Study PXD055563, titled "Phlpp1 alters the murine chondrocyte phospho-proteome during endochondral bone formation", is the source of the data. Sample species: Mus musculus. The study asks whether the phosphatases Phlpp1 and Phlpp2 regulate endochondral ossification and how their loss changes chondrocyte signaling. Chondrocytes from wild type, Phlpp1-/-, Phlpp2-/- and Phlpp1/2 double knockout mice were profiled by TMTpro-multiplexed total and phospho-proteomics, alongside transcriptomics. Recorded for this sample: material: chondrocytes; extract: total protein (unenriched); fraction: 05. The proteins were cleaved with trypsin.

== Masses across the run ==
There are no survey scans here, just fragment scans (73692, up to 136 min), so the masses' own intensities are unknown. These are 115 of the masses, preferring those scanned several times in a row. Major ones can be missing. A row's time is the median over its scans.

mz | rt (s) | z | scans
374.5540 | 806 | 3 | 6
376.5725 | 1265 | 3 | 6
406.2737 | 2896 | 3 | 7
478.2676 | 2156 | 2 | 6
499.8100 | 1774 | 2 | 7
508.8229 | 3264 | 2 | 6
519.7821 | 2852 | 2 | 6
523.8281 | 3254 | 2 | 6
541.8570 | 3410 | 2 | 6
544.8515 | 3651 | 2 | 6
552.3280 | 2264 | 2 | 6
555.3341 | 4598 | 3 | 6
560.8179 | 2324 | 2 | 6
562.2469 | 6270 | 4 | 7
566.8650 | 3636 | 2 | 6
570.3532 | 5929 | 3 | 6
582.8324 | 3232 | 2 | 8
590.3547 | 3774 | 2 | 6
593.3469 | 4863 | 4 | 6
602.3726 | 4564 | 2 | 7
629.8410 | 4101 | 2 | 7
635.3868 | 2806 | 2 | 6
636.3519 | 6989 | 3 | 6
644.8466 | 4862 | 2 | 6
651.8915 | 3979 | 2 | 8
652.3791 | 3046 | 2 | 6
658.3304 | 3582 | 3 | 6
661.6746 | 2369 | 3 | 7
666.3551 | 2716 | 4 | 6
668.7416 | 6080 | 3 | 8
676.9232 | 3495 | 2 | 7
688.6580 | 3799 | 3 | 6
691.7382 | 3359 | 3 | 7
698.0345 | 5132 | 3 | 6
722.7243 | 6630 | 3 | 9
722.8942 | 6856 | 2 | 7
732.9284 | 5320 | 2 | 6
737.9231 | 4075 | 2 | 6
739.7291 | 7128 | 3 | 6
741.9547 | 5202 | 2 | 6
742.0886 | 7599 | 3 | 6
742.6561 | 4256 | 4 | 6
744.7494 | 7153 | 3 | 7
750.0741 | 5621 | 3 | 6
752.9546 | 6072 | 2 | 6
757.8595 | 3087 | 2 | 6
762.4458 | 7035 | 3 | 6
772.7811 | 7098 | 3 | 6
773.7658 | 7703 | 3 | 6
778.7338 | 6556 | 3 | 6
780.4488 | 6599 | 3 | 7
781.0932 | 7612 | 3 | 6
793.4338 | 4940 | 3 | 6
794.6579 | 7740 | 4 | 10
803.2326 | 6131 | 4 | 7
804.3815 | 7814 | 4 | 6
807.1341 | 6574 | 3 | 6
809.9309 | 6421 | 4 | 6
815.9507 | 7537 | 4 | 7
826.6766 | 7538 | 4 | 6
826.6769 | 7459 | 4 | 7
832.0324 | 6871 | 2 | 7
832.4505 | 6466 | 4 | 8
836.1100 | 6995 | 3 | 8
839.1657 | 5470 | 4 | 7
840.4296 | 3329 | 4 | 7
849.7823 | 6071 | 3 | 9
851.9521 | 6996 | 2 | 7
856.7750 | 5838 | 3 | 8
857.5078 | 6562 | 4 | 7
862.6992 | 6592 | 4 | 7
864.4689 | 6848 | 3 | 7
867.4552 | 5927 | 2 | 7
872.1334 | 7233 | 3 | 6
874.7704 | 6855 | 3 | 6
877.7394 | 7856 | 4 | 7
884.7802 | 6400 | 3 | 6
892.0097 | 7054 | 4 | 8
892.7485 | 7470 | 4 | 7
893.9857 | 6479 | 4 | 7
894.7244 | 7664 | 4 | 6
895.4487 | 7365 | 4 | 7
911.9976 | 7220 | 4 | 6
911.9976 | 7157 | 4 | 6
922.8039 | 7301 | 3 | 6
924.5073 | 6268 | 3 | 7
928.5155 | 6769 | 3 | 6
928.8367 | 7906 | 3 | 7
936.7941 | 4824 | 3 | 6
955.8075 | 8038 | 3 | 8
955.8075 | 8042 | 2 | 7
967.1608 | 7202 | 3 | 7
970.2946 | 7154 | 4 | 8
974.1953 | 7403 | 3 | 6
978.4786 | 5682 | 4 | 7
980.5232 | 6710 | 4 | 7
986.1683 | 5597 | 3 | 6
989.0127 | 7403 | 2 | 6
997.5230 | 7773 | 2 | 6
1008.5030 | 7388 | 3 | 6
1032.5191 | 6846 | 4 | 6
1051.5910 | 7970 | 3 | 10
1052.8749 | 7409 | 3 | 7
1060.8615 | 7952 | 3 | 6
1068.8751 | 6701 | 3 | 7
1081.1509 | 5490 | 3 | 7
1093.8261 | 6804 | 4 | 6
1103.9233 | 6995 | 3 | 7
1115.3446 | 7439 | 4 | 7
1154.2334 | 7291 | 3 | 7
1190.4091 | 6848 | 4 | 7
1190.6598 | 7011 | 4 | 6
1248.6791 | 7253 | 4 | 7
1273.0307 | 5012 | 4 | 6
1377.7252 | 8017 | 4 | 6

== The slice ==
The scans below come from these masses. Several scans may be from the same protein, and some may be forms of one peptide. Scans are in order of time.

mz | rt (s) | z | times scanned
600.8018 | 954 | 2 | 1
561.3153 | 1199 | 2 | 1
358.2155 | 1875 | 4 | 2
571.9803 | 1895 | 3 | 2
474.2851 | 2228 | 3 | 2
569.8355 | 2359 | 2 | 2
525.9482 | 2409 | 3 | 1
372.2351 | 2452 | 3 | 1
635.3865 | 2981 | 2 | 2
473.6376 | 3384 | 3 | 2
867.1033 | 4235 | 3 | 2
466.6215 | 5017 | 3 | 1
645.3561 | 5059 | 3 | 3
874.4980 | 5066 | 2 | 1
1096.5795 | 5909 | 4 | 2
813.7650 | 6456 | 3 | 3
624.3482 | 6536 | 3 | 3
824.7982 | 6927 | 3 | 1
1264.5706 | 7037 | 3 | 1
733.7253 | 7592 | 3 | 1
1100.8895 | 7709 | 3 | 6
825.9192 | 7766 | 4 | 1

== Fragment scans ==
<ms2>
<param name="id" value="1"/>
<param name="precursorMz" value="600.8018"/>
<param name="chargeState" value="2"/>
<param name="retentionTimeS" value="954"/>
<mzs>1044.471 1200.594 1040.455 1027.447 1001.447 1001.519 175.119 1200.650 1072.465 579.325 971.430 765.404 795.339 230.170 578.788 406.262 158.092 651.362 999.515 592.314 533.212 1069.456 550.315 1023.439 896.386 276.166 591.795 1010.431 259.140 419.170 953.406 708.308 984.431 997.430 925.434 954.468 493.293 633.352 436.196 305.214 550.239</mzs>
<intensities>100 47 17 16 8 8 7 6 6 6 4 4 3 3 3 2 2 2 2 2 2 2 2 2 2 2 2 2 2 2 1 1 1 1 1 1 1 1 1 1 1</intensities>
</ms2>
Candidates:
1. (tmtpro)-TSGTNC(cam)TR, probability 0.90
Annotated peaks:
m/z 158.09: y1-NH3+
m/z 175.12: y1+
m/z 259.14: y2-NH3+
m/z 276.17: y2+
m/z 305.21: intact tag
m/z 406.26: b1+
m/z 419.17: y3-NH3+
m/z 436.20: y3+
m/z 493.29: b2+
m/z 533.21: y4-NH3+
m/z 550.24: y4+
m/z 550.32: b3+
m/z 591.80: prec-H2O++
m/z 633.35: b4-H2O+
m/z 651.36: b4+
m/z 708.31: y6+
m/z 765.40: b5+
m/z 795.34: y7+
m/z 925.43: b6+
m/z 1200.59: prec+

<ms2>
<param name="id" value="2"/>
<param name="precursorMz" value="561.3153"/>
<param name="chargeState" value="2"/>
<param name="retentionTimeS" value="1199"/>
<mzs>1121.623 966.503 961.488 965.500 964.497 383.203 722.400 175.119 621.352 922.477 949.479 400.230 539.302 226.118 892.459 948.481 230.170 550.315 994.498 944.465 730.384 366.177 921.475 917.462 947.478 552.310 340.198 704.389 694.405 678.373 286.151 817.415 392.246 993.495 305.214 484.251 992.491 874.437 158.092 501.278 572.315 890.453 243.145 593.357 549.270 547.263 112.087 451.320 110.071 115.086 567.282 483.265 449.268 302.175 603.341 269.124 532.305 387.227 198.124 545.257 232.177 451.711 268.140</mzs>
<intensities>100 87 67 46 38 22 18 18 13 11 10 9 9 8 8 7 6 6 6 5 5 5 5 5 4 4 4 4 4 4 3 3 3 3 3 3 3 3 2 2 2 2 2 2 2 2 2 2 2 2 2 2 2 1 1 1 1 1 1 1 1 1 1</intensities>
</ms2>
Candidates:
1. (tmtpro)-SGTATPQR, probability 0.99
Annotated peaks:
m/z 112.09: imm(R-NH3)
m/z 158.09: y1-NH3+
m/z 175.12: y1+
m/z 286.15: y2-NH3+
m/z 305.21: intact tag
m/z 383.20: y3-NH3+
m/z 392.25: b1+
m/z 400.23: y3+
m/z 449.27: b2+
m/z 483.27: y4-H2O+
m/z 484.25: y4-NH3+
m/z 501.28: y4+
m/z 532.31: b3-H2O+
m/z 550.32: b3+
m/z 552.31: prec-H2O++
m/z 572.32: y5+
m/z 593.36: a4+
m/z 603.34: b4-H2O+
m/z 621.35: b4+
m/z 694.41: a5+
m/z 704.39: b5-H2O+
m/z 722.40: b5+
m/z 730.38: y7+
m/z 1121.62: prec+

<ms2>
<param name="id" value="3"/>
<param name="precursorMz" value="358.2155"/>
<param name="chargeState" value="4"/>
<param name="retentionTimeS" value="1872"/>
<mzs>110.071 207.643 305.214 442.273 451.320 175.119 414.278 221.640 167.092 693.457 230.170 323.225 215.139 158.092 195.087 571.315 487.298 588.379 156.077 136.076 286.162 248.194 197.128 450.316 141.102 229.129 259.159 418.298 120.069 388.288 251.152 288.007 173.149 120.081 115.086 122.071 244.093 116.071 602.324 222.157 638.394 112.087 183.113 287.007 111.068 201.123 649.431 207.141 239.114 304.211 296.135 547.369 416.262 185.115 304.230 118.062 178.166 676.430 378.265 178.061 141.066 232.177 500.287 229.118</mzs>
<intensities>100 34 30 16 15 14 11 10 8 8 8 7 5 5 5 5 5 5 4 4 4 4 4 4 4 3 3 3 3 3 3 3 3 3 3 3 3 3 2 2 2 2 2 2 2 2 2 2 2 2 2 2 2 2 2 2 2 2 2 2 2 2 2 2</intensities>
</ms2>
Candidates:
1. (tmtpro)-HELTGHK(tmtpro), probability 0.30
Annotated peaks:
m/z 110.07: imm(H)
m/z 167.09: internal-GH-CO
m/z 195.09: internal-GH
m/z 197.13: internal-LT-H2O
m/z 215.14: internal-LT
m/z 221.64: b1++
m/z 286.16: b2++
m/z 296.14: internal-TGH
m/z 305.21: intact tag
m/z 414.28: a1+
m/z 442.27: b1+
m/z 451.32: y1+
m/z 571.32: b2+
m/z 588.38: y2+

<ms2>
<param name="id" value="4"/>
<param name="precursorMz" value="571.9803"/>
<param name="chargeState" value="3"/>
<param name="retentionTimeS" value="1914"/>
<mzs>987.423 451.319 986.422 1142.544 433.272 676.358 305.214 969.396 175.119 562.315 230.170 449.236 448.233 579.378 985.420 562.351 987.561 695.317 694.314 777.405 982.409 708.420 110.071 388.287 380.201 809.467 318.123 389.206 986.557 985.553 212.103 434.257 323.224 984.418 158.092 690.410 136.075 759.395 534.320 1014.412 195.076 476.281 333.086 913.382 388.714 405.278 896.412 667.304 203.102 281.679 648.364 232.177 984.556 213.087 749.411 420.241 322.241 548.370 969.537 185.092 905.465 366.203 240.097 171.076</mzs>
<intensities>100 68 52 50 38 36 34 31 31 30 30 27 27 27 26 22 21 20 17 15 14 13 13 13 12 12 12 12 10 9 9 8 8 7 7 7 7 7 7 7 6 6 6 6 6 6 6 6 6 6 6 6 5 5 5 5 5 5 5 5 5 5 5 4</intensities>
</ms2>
Candidates:
1. (tmtpro)-QENTQTEQK(tmtpro), probability 0.99
Annotated peaks:
m/z 281.68: y2-NH3++
m/z 305.21: intact tag
m/z 405.28: a1+
m/z 433.27: b1+
m/z 451.32: y1+
m/z 534.32: a2+
m/z 562.32: b2+
m/z 562.35: y2-NH3+
m/z 579.38: y2+
m/z 648.36: a3+
m/z 676.36: b3+
m/z 690.41: y3-H2O+
m/z 708.42: y3+
m/z 749.41: a4+
m/z 759.40: b4-H2O+
m/z 777.41: b4+
m/z 809.47: y4+
m/z 905.47: b5+

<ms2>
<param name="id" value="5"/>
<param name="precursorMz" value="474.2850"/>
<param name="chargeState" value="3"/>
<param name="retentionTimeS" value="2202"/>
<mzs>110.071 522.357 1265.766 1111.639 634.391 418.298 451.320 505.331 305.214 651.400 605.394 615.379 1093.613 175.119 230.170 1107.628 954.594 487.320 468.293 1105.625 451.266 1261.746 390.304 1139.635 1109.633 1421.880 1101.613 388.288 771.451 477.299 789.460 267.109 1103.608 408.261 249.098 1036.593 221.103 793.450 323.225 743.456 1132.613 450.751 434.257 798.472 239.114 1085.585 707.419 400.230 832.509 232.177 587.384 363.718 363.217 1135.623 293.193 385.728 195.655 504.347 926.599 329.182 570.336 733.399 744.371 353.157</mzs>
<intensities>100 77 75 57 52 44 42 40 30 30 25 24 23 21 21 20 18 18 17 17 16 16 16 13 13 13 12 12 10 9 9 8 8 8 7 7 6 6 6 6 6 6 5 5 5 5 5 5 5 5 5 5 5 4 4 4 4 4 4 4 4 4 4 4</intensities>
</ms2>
Candidates:
1. (tmtpro)-ISQHEAK(tmtpro), probability 0.99
Annotated peaks:
m/z 110.07: imm(H)
m/z 305.21: intact tag
m/z 353.16: internal-SQH
m/z 385.73: b4++
m/z 390.30: a1+
m/z 418.30: b1+
m/z 451.32: y1+
m/z 487.32: b2-H2O+
m/z 504.35: y2-H2O+
m/z 505.33: b2+
m/z 522.36: y2+
m/z 605.39: a3+
m/z 615.38: b3-H2O+
m/z 651.40: y3+

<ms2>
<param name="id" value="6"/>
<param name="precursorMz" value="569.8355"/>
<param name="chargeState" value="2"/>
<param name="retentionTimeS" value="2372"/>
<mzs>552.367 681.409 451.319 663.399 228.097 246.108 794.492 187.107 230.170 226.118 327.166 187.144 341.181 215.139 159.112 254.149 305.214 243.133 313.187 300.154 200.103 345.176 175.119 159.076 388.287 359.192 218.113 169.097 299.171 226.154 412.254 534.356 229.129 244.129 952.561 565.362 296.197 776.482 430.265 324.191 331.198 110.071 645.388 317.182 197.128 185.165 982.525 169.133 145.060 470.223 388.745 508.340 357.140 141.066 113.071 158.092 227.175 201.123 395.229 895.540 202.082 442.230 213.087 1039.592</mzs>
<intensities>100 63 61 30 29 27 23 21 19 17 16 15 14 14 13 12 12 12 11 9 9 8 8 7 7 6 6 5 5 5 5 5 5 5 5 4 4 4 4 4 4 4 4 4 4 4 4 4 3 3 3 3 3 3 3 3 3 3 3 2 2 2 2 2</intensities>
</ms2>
Candidates:
1. VSGTLETK(tmtpro), probability 0.99
Annotated peaks:
m/z 141.07: internal-GT-H2O
m/z 145.06: internal-SG
m/z 159.08: internal-GT
m/z 159.11: a2+
m/z 169.10: b2-H2O+
m/z 187.11: b2+
m/z 187.14: internal-TL-CO
m/z 197.13: internal-TL-H2O
m/z 215.14: internal-TL
m/z 226.12: b3-H2O+
m/z 228.10: internal-SGT-H2O
m/z 243.13: internal-LE
m/z 244.13: b3+
m/z 246.11: internal-SGT
m/z 305.21: intact tag
m/z 317.18: a4+
m/z 327.17: b4-H2O+
m/z 345.18: b4+
m/z 359.19: internal-SGTL
m/z 388.75: y4-H2O++
m/z 451.32: y1+
m/z 534.36: y2-H2O+
m/z 552.37: y2+
m/z 663.40: y3-H2O+
m/z 681.41: y3+
m/z 776.48: y4-H2O+
m/z 794.49: y4+
m/z 895.54: y5+
m/z 952.56: y6+
m/z 1039.59: y7+

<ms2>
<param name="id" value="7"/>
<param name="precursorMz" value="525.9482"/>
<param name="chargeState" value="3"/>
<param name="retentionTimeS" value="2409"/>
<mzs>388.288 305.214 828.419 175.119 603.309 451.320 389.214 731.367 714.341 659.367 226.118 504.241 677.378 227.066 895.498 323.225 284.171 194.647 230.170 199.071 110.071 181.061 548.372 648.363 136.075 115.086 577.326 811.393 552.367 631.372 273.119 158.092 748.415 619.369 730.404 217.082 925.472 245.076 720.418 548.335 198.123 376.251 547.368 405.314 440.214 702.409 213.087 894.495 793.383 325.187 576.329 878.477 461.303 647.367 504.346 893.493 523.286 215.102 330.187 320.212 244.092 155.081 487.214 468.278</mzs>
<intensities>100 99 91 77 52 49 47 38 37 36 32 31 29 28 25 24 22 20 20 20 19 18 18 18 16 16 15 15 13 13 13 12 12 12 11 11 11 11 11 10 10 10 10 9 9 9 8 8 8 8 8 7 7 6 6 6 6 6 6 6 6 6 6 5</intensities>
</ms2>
Candidates:
1. EDK(tmtpro)APQVDVDR, probability 0.99
Annotated peaks:
m/z 158.09: y1-NH3+
m/z 175.12: y1+
m/z 198.12: internal-PQ-CO
m/z 215.10: internal-VD
m/z 217.08: a2+
m/z 226.12: internal-PQ
m/z 227.07: b2-H2O+
m/z 245.08: b2+
m/z 273.12: y2-NH3+
m/z 305.21: intact tag
m/z 325.19: internal-PQV
m/z 330.19: b3-H2O++
m/z 389.21: y3+
m/z 440.21: internal-PQVD
m/z 487.21: y4-NH3+
m/z 504.24: y4+
m/z 504.35: internal-K(tmtpro)A
m/z 548.34: internal-DK(tmtpro)
m/z 603.31: y5+
m/z 619.37: internal-DK(tmtpro)A
m/z 659.37: b3-H2O+
m/z 677.38: b3+
m/z 714.34: y6-NH3+
m/z 720.42: a4+
m/z 730.40: b4-H2O+
m/z 731.37: y6+
m/z 748.42: b4+
m/z 811.39: y7-NH3+
m/z 828.42: y7+

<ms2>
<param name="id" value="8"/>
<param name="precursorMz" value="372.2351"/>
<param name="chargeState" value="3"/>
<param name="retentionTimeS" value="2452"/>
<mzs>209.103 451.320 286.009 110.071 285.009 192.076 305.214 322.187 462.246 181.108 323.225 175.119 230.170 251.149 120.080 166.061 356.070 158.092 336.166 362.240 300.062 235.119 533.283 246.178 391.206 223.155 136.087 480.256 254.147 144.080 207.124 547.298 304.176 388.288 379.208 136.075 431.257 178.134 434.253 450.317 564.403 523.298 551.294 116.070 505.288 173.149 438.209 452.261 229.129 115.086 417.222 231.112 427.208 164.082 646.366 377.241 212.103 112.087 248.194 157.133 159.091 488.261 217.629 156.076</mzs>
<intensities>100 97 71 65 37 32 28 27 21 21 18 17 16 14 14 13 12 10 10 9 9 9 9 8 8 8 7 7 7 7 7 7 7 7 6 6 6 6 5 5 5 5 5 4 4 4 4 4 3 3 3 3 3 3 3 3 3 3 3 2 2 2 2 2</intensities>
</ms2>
Candidates:
1. AHLGTALK(tmtpro), probability 0.99
Annotated peaks:
m/z 110.07: imm(H)
m/z 181.11: a2+
m/z 209.10: b2+
m/z 223.16: internal-HL-CO
m/z 251.15: internal-HL
m/z 304.18: b3-H2O+
m/z 305.21: intact tag
m/z 322.19: b3+
m/z 379.21: b4+
m/z 451.32: y1+
m/z 452.26: a5+
m/z 462.25: b5-H2O+
m/z 480.26: b5+
m/z 523.30: a6+
m/z 533.28: b6-H2O+
m/z 551.29: b6+
m/z 564.40: y2+
m/z 646.37: b7-H2O+

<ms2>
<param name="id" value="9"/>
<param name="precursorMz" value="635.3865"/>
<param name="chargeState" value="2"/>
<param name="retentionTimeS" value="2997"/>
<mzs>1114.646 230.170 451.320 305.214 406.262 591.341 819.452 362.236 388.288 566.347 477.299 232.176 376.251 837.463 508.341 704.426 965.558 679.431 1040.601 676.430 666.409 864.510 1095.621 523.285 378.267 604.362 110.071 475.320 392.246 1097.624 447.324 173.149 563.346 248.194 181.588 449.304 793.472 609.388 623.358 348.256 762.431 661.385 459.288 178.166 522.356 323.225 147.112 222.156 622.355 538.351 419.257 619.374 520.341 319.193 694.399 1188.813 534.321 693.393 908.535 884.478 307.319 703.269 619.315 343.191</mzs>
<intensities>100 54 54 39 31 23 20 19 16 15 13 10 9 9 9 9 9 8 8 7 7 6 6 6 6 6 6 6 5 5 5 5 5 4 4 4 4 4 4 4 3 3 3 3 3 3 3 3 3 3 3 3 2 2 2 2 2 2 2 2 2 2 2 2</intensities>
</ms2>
Candidates:
1. (tmtpro)-GLEGTGK(tmtpro), probability 0.99
Annotated peaks:
m/z 305.21: intact tag
m/z 362.24: b1+
m/z 447.32: a2+
m/z 451.32: y1+
m/z 475.32: b2+
m/z 508.34: y2+
m/z 604.36: b3+
m/z 609.39: y3+
m/z 661.39: b4+
m/z 666.41: y4+
m/z 762.43: b5+
m/z 819.45: b6+
m/z 908.54: y6+

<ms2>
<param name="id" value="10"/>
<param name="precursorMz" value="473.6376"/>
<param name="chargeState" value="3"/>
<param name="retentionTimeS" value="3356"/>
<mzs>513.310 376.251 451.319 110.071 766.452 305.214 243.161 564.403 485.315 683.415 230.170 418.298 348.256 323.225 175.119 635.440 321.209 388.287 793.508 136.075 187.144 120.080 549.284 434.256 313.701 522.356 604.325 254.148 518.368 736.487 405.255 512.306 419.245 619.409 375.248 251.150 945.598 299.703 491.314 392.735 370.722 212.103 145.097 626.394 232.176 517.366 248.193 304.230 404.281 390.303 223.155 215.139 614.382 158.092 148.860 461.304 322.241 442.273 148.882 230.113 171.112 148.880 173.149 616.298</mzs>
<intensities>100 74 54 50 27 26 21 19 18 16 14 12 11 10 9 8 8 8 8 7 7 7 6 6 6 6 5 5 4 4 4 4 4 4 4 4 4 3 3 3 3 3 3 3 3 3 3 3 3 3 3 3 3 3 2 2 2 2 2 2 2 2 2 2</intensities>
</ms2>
Compared with scan 8, this peptide measures about 304.21 Da heavier. The peaks in common include scan 8's y1+ and y2+. Moved by the same mass: that scan's b2+ to 513.31, b3+ to 626.39, b4+ to 683.42.
Candidates:
1. (tmtpro)-AHLGTALK(tmtpro), probability 0.99
Annotated peaks:
m/z 110.07: imm(H)
m/z 171.11: internal-LG
m/z 212.10: internal-GTA-H2O
m/z 223.16: internal-HL-CO
m/z 230.11: internal-GTA
m/z 251.15: internal-HL
m/z 305.21: intact tag
m/z 313.70: b3++
m/z 348.26: a1+
m/z 376.25: b1+
m/z 392.74: b5++
m/z 419.25: b6-H2O++
m/z 451.32: y1+
m/z 485.32: a2+
m/z 513.31: b2+
m/z 564.40: y2+
m/z 626.39: b3+
m/z 635.44: y3+
m/z 683.42: b4+
m/z 736.49: y4+
m/z 766.45: b5-H2O+
m/z 793.51: y5+

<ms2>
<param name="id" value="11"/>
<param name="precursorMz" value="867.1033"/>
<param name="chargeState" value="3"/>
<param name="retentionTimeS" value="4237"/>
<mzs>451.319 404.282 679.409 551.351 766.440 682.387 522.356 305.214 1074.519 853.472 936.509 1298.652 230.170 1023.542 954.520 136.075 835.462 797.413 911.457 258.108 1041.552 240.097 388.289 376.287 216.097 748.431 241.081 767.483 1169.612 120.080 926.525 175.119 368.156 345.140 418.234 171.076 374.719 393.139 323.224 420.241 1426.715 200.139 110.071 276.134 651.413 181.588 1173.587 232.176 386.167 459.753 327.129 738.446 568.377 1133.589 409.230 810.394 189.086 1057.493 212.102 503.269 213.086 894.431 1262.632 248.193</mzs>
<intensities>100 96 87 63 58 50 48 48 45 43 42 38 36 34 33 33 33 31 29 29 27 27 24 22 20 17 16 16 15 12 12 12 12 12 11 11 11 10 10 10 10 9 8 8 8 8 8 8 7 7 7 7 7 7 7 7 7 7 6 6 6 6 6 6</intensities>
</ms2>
Candidates:
1. (tmtpro)-VFQSSTSQEQVYNDC(cam)AK(tmtpro), probability 0.99
Annotated peaks:
m/z 120.08: imm(F)
m/z 136.08: imm(Y)
m/z 171.08: internal-ST-H2O
m/z 189.09: internal-ST
m/z 216.10: internal-QS
m/z 240.10: internal-QE-H2O
m/z 258.11: internal-QE
m/z 276.13: internal-FQ
m/z 305.21: intact tag
m/z 327.13: internal-SQE-H2O
m/z 345.14: internal-SQE
m/z 368.16: internal-QEQ-H2O
m/z 376.29: a1+
m/z 386.17: internal-QEQ
m/z 393.14: internal-YND
m/z 404.28: b1+
m/z 451.32: y1+
m/z 522.36: y2+
m/z 551.35: b2+
m/z 651.41: a3+
m/z 679.41: b3+
m/z 682.39: y3+
m/z 738.45: a4+
m/z 748.43: b4-H2O+
m/z 766.44: b4+
m/z 797.41: y4+
m/z 835.46: b5-H2O+
m/z 853.47: b5+
m/z 894.43: y5-NH3+
m/z 911.46: y5+
m/z 926.53: a6+
m/z 936.51: b6-H2O+
m/z 954.52: b6+
m/z 1023.54: b7-H2O+
m/z 1041.55: b7+
m/z 1057.49: y6-NH3+
m/z 1074.52: y6+
m/z 1169.61: b8+
m/z 1173.59: y7+
m/z 1298.65: b9+
m/z 1426.72: b10+

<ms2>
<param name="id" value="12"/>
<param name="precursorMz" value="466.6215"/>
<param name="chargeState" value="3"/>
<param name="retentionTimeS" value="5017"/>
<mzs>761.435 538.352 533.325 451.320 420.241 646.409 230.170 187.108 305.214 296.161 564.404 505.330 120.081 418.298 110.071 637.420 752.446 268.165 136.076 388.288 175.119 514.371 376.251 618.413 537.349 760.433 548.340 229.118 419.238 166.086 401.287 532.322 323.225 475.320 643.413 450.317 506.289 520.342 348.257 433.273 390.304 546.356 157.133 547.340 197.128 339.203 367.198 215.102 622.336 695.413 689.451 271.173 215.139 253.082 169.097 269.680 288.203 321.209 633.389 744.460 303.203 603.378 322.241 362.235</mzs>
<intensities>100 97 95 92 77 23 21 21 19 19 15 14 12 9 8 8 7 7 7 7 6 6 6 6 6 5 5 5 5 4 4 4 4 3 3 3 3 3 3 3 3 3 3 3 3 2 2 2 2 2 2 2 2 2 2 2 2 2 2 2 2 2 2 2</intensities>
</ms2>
Candidates:
1. (tmtpro)-DLLDVSK(tmtpro), probability 0.99
Annotated peaks:
m/z 169.10: internal-VS-H2O
m/z 187.11: internal-VS
m/z 215.10: internal-DV
m/z 229.12: internal-LD
m/z 269.68: y2++
m/z 305.21: intact tag
m/z 420.24: b1+
m/z 433.27: y5++
m/z 451.32: y1+
m/z 505.33: a2+
m/z 520.34: y2-H2O+
m/z 533.33: b2+
m/z 538.35: y2+
m/z 618.41: a3+
m/z 637.42: y3+
m/z 646.41: b3+
m/z 752.45: y4+
m/z 761.44: b4+

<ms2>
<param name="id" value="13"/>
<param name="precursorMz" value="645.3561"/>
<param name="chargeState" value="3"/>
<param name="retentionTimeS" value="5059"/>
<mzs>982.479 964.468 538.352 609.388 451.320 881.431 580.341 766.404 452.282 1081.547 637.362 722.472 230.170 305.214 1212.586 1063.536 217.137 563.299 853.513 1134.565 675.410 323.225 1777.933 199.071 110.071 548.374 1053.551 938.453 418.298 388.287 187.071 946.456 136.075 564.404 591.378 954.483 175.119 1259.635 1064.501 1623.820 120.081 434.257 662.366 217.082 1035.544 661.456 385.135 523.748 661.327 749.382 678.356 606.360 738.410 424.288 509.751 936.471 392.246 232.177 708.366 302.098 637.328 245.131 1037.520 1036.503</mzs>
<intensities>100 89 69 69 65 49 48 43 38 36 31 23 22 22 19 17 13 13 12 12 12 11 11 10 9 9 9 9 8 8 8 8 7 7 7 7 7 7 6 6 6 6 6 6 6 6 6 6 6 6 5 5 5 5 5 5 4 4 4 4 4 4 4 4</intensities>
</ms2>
Candidates:
1. (tmtpro)-FQGEDTVMIASK(tmtpro), probability 0.99
Annotated peaks:
m/z 120.08: imm(F)
m/z 187.07: internal-GE
m/z 199.07: internal-DT-H2O
m/z 217.08: internal-DT
m/z 217.14: internal-MI-CO
m/z 245.13: internal-MI
m/z 302.10: internal-GED
m/z 305.21: intact tag
m/z 424.29: a1+
m/z 451.32: y1+
m/z 452.28: b1+
m/z 538.35: y2+
m/z 580.34: b2+
m/z 591.38: y3-H2O+
m/z 609.39: y3+
m/z 637.36: b3+
m/z 722.47: y4+
m/z 738.41: a4+
m/z 749.38: b4-NH3+
m/z 766.40: b4+
m/z 853.51: y5+
m/z 881.43: b5+
m/z 954.48: a6+
m/z 964.47: b6-H2O+
m/z 982.48: b6+
m/z 1053.55: a7+
m/z 1063.54: b7-H2O+
m/z 1081.55: b7+
m/z 1212.59: b8+

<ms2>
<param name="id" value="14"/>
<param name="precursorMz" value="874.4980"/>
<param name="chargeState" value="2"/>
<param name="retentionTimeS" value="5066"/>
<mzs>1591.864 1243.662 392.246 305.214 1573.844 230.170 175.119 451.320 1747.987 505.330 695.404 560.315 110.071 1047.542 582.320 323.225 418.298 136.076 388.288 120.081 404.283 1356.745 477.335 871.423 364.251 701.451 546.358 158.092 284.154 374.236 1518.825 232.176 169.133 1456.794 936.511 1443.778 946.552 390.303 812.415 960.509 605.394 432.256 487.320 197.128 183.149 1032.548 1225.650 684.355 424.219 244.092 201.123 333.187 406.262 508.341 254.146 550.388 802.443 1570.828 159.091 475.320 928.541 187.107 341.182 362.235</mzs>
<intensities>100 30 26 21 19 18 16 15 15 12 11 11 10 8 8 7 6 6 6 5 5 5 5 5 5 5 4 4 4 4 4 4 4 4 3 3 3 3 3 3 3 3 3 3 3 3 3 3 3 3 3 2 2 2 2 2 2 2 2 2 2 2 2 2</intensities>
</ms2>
Candidates:
1. (tmtpro)-SLPVSGTLEQVASR, probability 0.99
Annotated peaks:
m/z 158.09: y1-NH3+
m/z 175.12: y1+
m/z 305.21: intact tag
m/z 333.19: y3+
m/z 341.18: internal-PVSG
m/z 364.25: a1+
m/z 392.25: b1+
m/z 432.26: y4+
m/z 477.34: a2+
m/z 487.32: b2-H2O+
m/z 505.33: b2+
m/z 560.32: y5+
m/z 701.45: b4+
m/z 802.44: y7+
m/z 928.54: b7-H2O+
m/z 946.55: b7+
m/z 960.51: y9+
m/z 1047.54: y10+
m/z 1225.65: y12-H2O+
m/z 1243.66: y12+
m/z 1356.75: y13+
m/z 1747.99: prec+

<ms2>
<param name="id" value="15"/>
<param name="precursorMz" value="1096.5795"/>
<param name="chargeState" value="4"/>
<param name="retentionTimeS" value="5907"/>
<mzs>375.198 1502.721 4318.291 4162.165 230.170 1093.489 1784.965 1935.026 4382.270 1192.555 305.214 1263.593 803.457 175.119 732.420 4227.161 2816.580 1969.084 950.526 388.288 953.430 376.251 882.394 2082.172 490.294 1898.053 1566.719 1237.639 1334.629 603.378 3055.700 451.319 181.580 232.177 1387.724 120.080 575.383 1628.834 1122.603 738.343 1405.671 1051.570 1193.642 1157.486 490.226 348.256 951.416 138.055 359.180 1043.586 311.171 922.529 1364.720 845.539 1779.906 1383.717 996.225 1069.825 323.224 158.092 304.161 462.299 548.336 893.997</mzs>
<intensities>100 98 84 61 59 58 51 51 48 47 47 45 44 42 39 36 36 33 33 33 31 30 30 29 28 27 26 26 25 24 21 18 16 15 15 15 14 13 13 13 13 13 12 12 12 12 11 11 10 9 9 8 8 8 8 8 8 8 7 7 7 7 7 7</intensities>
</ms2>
Candidates:
1. (tmtpro)-ANLEAFTADK(tmtpro)DIAITSDK(tmtpro)PAAAVGM(ox)AGSFTDAER, probability 0.99
Annotated peaks:
m/z 120.08: imm(F)
m/z 158.09: y1-NH3+
m/z 175.12: y1+
m/z 304.16: y2+
m/z 305.21: intact tag
m/z 311.17: internal-PAAA
m/z 348.26: a1+
m/z 375.20: y3+
m/z 376.25: b1+
m/z 462.30: a2+
m/z 490.23: y4+
m/z 490.29: b2+
m/z 548.34: internal-DK(tmtpro)
m/z 575.38: a3+
m/z 603.38: b3+
m/z 732.42: b4+
m/z 738.34: y6+
m/z 803.46: b5+
m/z 882.39: y8+
m/z 922.53: a6+
m/z 950.53: b6+
m/z 953.43: y9+
m/z 1051.57: b7+
m/z 1093.49: y11-CH4SO+
m/z 1122.60: b8+
m/z 1157.49: y11+
m/z 1192.56: y12-CH4SO+
m/z 1237.64: b9+
m/z 1263.59: y13-CH4SO+
m/z 1334.63: y14-CH4SO+
m/z 1405.67: y15-CH4SO+
m/z 1502.72: y16-CH4SO+
m/z 1566.72: y16+
m/z 1784.97: b11+
m/z 1898.05: b12+
m/z 1935.03: y17-CH4SO+
m/z 1969.08: b13+
m/z 2082.17: b14+

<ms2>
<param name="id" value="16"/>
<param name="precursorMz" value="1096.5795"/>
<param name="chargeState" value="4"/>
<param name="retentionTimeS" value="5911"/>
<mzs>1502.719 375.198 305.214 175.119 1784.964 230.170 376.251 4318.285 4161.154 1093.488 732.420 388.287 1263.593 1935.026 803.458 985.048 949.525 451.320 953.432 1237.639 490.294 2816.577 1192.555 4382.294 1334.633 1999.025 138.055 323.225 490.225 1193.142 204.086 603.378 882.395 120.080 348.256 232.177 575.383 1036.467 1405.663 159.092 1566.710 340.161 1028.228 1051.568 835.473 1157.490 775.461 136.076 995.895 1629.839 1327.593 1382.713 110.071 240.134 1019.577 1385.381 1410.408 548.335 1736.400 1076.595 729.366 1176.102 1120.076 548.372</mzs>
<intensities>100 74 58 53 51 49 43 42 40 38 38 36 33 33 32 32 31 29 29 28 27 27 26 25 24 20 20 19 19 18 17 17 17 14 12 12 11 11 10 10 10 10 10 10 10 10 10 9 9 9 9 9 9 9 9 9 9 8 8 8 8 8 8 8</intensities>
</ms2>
Same precursor as scan 15 and at about the same time. Recurring here: scan 15's b11+, y1+, y3+, y4+, y8+, y9+, y11+ and y16+.
Candidates:
1. (tmtpro)-ANLEAFTADK(tmtpro)DIAITSDK(tmtpro)PAAAVGM(ox)AGSFTDAER, probability 0.99
Annotated peaks:
m/z 120.08: imm(F)
m/z 175.12: y1+
m/z 240.13: internal-PAA
m/z 305.21: intact tag
m/z 348.26: a1+
m/z 375.20: y3+
m/z 376.25: b1+
m/z 490.23: y4+
m/z 490.29: b2+
m/z 548.34: internal-DK(tmtpro)
m/z 575.38: a3+
m/z 603.38: b3+
m/z 732.42: b4+
m/z 775.46: a5+
m/z 803.46: b5+
m/z 835.47: b10++
m/z 882.40: y8+
m/z 949.53: b12++
m/z 953.43: y9+
m/z 985.05: b13++
m/z 995.90: b20+++
m/z 1019.58: b21+++
m/z 1036.47: y10-CH4SO+
m/z 1051.57: b7+
m/z 1093.49: y11-CH4SO+
m/z 1157.49: y11+
m/z 1192.56: y12-CH4SO+
m/z 1193.14: b17++
m/z 1237.64: b9+
m/z 1263.59: y13-CH4SO+
m/z 1327.59: y13+
m/z 1334.63: y14-CH4SO+
m/z 1405.66: y15-CH4SO+
m/z 1502.72: y16-CH4SO+
m/z 1566.71: y16+
m/z 1784.96: b11+
m/z 1935.03: y17-CH4SO+
m/z 1999.03: y17+

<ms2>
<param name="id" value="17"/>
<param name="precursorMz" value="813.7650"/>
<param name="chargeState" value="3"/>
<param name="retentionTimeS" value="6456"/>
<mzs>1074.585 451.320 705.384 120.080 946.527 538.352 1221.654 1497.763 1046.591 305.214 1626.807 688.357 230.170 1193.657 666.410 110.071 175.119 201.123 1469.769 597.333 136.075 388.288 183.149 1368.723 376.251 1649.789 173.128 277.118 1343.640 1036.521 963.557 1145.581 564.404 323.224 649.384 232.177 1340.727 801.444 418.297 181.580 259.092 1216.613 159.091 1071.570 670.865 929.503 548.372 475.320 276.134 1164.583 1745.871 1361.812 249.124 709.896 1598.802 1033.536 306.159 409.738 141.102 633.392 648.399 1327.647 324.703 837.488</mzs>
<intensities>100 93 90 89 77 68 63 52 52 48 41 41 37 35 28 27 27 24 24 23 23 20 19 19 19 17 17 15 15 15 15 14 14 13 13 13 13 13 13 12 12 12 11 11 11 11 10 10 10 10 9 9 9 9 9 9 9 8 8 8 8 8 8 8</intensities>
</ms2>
Candidates:
1. (tmtpro)-REDIQQFFEEFQSK(tmtpro), probability 0.99
Annotated peaks:
m/z 120.08: imm(F)
m/z 249.12: internal-FE-CO
m/z 259.09: internal-EE
m/z 276.13: internal-QF
m/z 277.12: internal-FE
m/z 305.21: intact tag
m/z 324.70: y3-H2O++
m/z 409.74: b4++
m/z 451.32: y1+
m/z 538.35: y2+
m/z 648.40: y3-H2O+
m/z 649.38: y3-NH3+
m/z 666.41: y3+
m/z 688.36: b3-NH3+
m/z 705.38: b3+
m/z 801.44: b4-NH3+
m/z 929.50: b5-NH3+
m/z 946.53: b5+
m/z 1046.59: a6+
m/z 1071.57: y6+
m/z 1074.59: b6+
m/z 1193.66: a7+
m/z 1221.65: b7+
m/z 1340.73: a8+
m/z 1368.72: b8+
m/z 1469.77: a9+
m/z 1497.76: b9+
m/z 1598.80: a10+
m/z 1626.81: b10+

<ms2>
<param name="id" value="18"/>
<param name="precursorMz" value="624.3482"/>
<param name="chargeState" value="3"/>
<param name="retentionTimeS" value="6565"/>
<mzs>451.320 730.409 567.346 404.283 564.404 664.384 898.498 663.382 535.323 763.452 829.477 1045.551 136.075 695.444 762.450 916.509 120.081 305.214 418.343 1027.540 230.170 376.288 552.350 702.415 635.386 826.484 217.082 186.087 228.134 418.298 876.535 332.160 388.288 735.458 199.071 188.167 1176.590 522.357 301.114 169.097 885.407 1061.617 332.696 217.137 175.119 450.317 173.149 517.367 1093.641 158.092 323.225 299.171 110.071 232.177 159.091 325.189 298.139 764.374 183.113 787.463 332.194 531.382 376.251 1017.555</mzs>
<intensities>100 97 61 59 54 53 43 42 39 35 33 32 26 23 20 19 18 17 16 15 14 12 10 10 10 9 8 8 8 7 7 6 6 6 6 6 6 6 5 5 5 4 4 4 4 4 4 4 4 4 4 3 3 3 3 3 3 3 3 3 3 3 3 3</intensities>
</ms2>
Candidates:
1. (tmtpro)-VYYVSEMMLK(tmtpro), probability 0.99
Annotated peaks:
m/z 136.08: imm(Y)
m/z 199.07: internal-SE-H2O
m/z 217.08: internal-SE
m/z 305.21: intact tag
m/z 376.29: a1+
m/z 404.28: b1+
m/z 451.32: y1+
m/z 564.40: y2+
m/z 567.35: b2+
m/z 695.44: y3+
m/z 702.42: a3+
m/z 730.41: b3+
m/z 826.48: y4+
m/z 829.48: b4+
m/z 898.50: b5-H2O+
m/z 916.51: b5+
m/z 1017.56: a6+
m/z 1027.54: b6-H2O+
m/z 1045.55: b6+
m/z 1176.59: b7+

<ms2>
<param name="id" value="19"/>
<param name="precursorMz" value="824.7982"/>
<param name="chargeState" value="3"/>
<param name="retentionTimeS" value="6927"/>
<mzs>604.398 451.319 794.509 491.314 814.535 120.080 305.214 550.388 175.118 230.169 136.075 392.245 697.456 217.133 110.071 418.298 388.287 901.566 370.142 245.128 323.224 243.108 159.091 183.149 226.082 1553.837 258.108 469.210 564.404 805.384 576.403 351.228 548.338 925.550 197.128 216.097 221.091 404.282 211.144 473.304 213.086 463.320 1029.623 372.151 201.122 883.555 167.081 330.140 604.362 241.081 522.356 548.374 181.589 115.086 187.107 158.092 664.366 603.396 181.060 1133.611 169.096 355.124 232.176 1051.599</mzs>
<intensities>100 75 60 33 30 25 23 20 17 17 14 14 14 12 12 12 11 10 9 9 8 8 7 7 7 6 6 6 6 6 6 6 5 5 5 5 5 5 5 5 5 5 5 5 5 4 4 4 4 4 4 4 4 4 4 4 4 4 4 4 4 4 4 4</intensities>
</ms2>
Candidates:
1. (tmtpro)-SVLPLSQNQEFMPFVK(tmtpro), probability 0.99
Annotated peaks:
m/z 120.08: imm(F)
m/z 183.15: internal-LP-CO
m/z 201.12: internal-LS
m/z 211.14: internal-LP
m/z 216.10: internal-SQ
m/z 217.13: internal-PF-CO
m/z 243.11: internal-QN
m/z 245.13: internal-PF
m/z 258.11: internal-QE
m/z 305.21: intact tag
m/z 330.14: internal-SQN
m/z 372.15: internal-NQE
m/z 392.25: b1+
m/z 451.32: y1+
m/z 463.32: a2+
m/z 473.30: b2-H2O+
m/z 491.31: b2+
m/z 550.39: y2+
m/z 576.40: a3+
m/z 604.40: b3+
m/z 697.46: y3+
m/z 794.51: y4+
m/z 814.54: b5+
m/z 883.56: b6-H2O+
m/z 901.57: b6+
m/z 925.55: y5+
m/z 1029.62: b7+

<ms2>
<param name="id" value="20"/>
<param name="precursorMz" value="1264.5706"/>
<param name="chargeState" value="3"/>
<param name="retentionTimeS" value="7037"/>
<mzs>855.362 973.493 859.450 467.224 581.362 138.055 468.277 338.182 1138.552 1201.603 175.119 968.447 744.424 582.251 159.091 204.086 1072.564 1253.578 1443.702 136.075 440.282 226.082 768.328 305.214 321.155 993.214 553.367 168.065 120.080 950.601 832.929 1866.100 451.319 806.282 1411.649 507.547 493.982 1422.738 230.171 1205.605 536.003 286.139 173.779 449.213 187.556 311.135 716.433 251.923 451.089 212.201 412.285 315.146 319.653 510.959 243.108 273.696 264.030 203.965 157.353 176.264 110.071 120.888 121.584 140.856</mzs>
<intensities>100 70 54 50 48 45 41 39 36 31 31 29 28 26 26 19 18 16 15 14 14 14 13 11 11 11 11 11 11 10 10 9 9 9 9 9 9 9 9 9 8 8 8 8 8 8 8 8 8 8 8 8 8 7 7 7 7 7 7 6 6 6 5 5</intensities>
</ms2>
Candidates:
1. (tmtpro)-YIYDNVENQWQEFDM(ox)NQDGLISWDEYR with an M+1 precursor, probability 0.90
2. (tmtpro)-YIYDNVENQW(ox)QEFDMNQDGLISWDEYR with an M+1 precursor, probability 0.05
These differ only in where the modification sits.
Annotated peaks (best match):
m/z 120.08: imm(F)
m/z 136.08: imm(Y)
m/z 159.09: imm(W)
m/z 175.12: y1+
m/z 243.11: internal-NQ
m/z 286.14: internal-DGL
m/z 305.21: intact tag
m/z 315.15: internal-QW
m/z 321.16: y2-NH3+
m/z 338.18: y2+
m/z 440.28: a1+
m/z 449.21: y3-H2O+
m/z 467.22: y3+
m/z 468.28: b1+
m/z 553.37: a2+
m/z 581.36: b2+
m/z 582.25: y4+
m/z 716.43: a3+
m/z 744.42: b3+
m/z 768.33: y5+
m/z 855.36: y6+
m/z 859.45: b4+
m/z 968.45: y7+
m/z 973.49: b5+
m/z 1072.56: b6+
m/z 1138.55: y9+
m/z 1201.60: b7+
m/z 1253.58: y10+
m/z 1443.70: b9+

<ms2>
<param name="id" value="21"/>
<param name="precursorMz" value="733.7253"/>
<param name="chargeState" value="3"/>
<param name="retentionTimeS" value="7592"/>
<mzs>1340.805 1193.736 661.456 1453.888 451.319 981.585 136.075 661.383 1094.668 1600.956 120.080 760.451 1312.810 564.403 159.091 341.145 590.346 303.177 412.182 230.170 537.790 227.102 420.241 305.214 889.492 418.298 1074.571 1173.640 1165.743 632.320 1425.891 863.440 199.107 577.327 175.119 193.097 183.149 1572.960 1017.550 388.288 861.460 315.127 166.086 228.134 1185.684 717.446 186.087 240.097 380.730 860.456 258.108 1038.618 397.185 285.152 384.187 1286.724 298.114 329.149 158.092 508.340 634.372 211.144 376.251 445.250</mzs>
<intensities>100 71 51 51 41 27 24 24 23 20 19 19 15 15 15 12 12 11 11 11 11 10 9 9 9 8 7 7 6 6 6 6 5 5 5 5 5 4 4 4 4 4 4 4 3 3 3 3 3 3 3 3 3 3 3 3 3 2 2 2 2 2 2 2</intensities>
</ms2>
Candidates:
1. (tmtpro)-LGDAVEQGVINNSVLGYF, probability 0.99
Annotated peaks:
m/z 120.08: imm(F)
m/z 136.08: imm(Y)
m/z 166.09: y1+
m/z 305.21: intact tag
m/z 329.15: y2+
m/z 418.30: b1+
m/z 590.35: b3+
m/z 661.38: b4+
m/z 760.45: b5+
m/z 889.49: b6+
m/z 1017.55: b7+
m/z 1074.57: b8+
m/z 1173.64: b9+
m/z 1286.72: b10+

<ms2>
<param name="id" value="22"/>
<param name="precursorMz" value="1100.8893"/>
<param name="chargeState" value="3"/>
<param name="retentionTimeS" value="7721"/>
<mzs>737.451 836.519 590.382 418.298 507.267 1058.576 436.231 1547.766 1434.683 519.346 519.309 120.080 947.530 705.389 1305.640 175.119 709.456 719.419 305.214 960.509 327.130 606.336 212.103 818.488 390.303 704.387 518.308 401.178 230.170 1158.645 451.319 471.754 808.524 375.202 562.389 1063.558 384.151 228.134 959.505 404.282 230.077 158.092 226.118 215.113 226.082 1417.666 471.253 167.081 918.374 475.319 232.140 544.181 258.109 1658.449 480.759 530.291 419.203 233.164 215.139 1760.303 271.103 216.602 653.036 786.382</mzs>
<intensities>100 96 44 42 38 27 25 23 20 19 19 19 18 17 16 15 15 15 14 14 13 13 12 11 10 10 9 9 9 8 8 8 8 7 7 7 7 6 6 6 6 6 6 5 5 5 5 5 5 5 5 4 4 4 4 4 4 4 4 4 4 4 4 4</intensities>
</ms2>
Candidates:
1. (tmtpro)-ITAFVPNDGC(cam)LNFIEENDEVLVAGFGR, probability 0.99
Annotated peaks:
m/z 120.08: imm(F)
m/z 158.09: y1-NH3+
m/z 175.12: y1+
m/z 212.10: internal-PN
m/z 215.11: y2-NH3+
m/z 228.13: internal-LN
m/z 230.08: internal-ND
m/z 232.14: y2+
m/z 305.21: intact tag
m/z 327.13: internal-PND
m/z 375.20: internal-LNF
m/z 384.15: internal-PNDG
m/z 390.30: a1+
m/z 418.30: b1+
m/z 419.20: y4-NH3+
m/z 436.23: y4+
m/z 507.27: y5+
m/z 519.35: b2+
m/z 544.18: internal-PNDGC(cam)
m/z 562.39: a3+
m/z 590.38: b3+
m/z 606.34: y6+
m/z 709.46: a4+
m/z 719.42: y7+
m/z 737.45: b4+
m/z 808.52: a5+
m/z 818.49: y8+
m/z 836.52: b5+
m/z 947.53: y9+
m/z 1305.64: y12+
m/z 1417.67: y13-NH3+
m/z 1434.68: y13+
m/z 1547.77: y14+

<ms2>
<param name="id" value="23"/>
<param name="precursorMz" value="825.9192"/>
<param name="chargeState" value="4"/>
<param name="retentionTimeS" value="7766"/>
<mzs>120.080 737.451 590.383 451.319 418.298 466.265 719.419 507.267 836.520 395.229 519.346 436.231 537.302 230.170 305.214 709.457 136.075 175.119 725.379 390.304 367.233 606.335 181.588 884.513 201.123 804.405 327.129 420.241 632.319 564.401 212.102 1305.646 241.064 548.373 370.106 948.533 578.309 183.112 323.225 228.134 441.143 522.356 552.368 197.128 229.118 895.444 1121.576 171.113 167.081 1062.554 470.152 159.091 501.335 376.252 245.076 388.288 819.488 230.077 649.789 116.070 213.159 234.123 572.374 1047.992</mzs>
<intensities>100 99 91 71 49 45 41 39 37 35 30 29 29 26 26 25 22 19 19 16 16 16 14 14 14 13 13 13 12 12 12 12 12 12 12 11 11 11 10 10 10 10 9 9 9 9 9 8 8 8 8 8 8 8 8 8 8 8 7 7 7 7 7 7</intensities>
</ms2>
Same neutral mass as scan 22, in a different charge state. The peaks in common include that scan's b4+, b5+, y1+, y4+, y5+, y6+, y7+ and y12+.
Candidates:
1. (tmtpro)-ITAFVPNDGC(cam)LNFIEENDEVLVAGFGR, probability 0.90
Annotated peaks:
m/z 120.08: imm(F)
m/z 171.11: internal-VA
m/z 175.12: y1+
m/z 197.13: internal-VP
m/z 201.12: internal-EV-CO
m/z 212.10: internal-PN
m/z 213.16: internal-VL
m/z 228.13: internal-LN
m/z 229.12: internal-EV
m/z 230.08: internal-ND
m/z 245.08: internal-DE
m/z 305.21: intact tag
m/z 327.13: internal-PND
m/z 390.30: a1+
m/z 418.30: b1+
m/z 436.23: y4+
m/z 501.34: b2-H2O+
m/z 507.27: y5+
m/z 519.35: b2+
m/z 572.37: b3-H2O+
m/z 590.38: b3+
m/z 606.34: y6+
m/z 709.46: a4+
m/z 719.42: y7+
m/z 737.45: b4+
m/z 836.52: b5+
m/z 1062.55: y10+
m/z 1305.65: y12+

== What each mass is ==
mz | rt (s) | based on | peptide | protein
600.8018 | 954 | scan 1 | (tmtpro)-TSGTNC(cam)TR | Vdac2
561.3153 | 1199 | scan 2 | (tmtpro)-SGTATPQR | Prkaa1
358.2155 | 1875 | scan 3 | (tmtpro)-HELTGHK(tmtpro) (only a guess) | Prkaa1, if the peptide is right
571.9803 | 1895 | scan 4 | (tmtpro)-QENTQTEQK(tmtpro) | Kif5b
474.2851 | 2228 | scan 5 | (tmtpro)-ISQHEAK(tmtpro) | Kif5b (or a close relative)
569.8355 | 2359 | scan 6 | VSGTLETK(tmtpro) | Vdac2
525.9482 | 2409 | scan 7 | EDK(tmtpro)APQVDVDR | Gars1
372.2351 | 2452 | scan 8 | AHLGTALK(tmtpro) | Rps23
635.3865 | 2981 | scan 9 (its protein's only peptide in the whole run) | (tmtpro)-GLEGTGK(tmtpro) | Chlsn (rests on one peptide)
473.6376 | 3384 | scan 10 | (tmtpro)-AHLGTALK(tmtpro) | Rps23
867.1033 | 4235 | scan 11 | (tmtpro)-VFQSSTSQEQVYNDC(cam)AK(tmtpro) | Kif5b
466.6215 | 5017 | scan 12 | (tmtpro)-DLLDVSK(tmtpro) | Kif5b (or a close relative)
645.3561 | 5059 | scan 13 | (tmtpro)-FQGEDTVMIASK(tmtpro) | Kif5b
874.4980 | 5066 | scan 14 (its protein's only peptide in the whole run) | (tmtpro)-SLPVSGTLEQVASR | Wiz (or a close relative) (rests on one peptide)
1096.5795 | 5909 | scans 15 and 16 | (tmtpro)-ANLEAFTADK(tmtpro)DIAITSDK(tmtpro)PAAAVGM(ox)AGSFTDAER | Kif5b
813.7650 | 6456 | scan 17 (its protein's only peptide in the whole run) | (tmtpro)-REDIQQFFEEFQSK(tmtpro) | Ubr7 (rests on one peptide)
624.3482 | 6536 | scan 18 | (tmtpro)-VYYVSEMMLK(tmtpro) | Nip7
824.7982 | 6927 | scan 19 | (tmtpro)-SVLPLSQNQEFMPFVK(tmtpro) | Gars1
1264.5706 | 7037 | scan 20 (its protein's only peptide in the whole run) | (tmtpro)-YIYDNVENQWQEFDM(ox)NQDGLISWDEYR with an M+1 precursor (site uncertain) | Calu (rests on one peptide)
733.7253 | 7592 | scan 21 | (tmtpro)-LGDAVEQGVINNSVLGYF | Gars1
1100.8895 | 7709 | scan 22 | (tmtpro)-ITAFVPNDGC(cam)LNFIEENDEVLVAGFGR | Rps23
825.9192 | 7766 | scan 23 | (tmtpro)-ITAFVPNDGC(cam)LNFIEENDEVLVAGFGR | Rps23

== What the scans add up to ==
- Scans 1 and 6: 2 peptides of Non-selective voltage-gated ion channel VDAC2 (Vdac2, Q60930). These scans cover residues 66-73 and 223-230 of its 295 residues.
- Scans 4, 5, 11, 12, 13, 15 and 16: 6 peptides of Kinesin-1 heavy chain (Kif5b, Q61768). These scans cover residues 33-44, 51-67, 144-150, 214-222, 385-418 and 636-642 of its 963 residues. 2 of the peptides could also come from a close relative.
- Scans 7, 19 and 21: 3 peptides of Glycine--tRNA ligase (Gars1, Q9CZD3). These scans cover residues 73-83, 382-399 and 607-622 of its 729 residues.
- Scans 8, 10, 22 and 23: 2 peptides of Small ribosomal subunit protein uS12 (Rps23, P62267). These scans cover residues 30-37 and 81-107 of its 143 residues.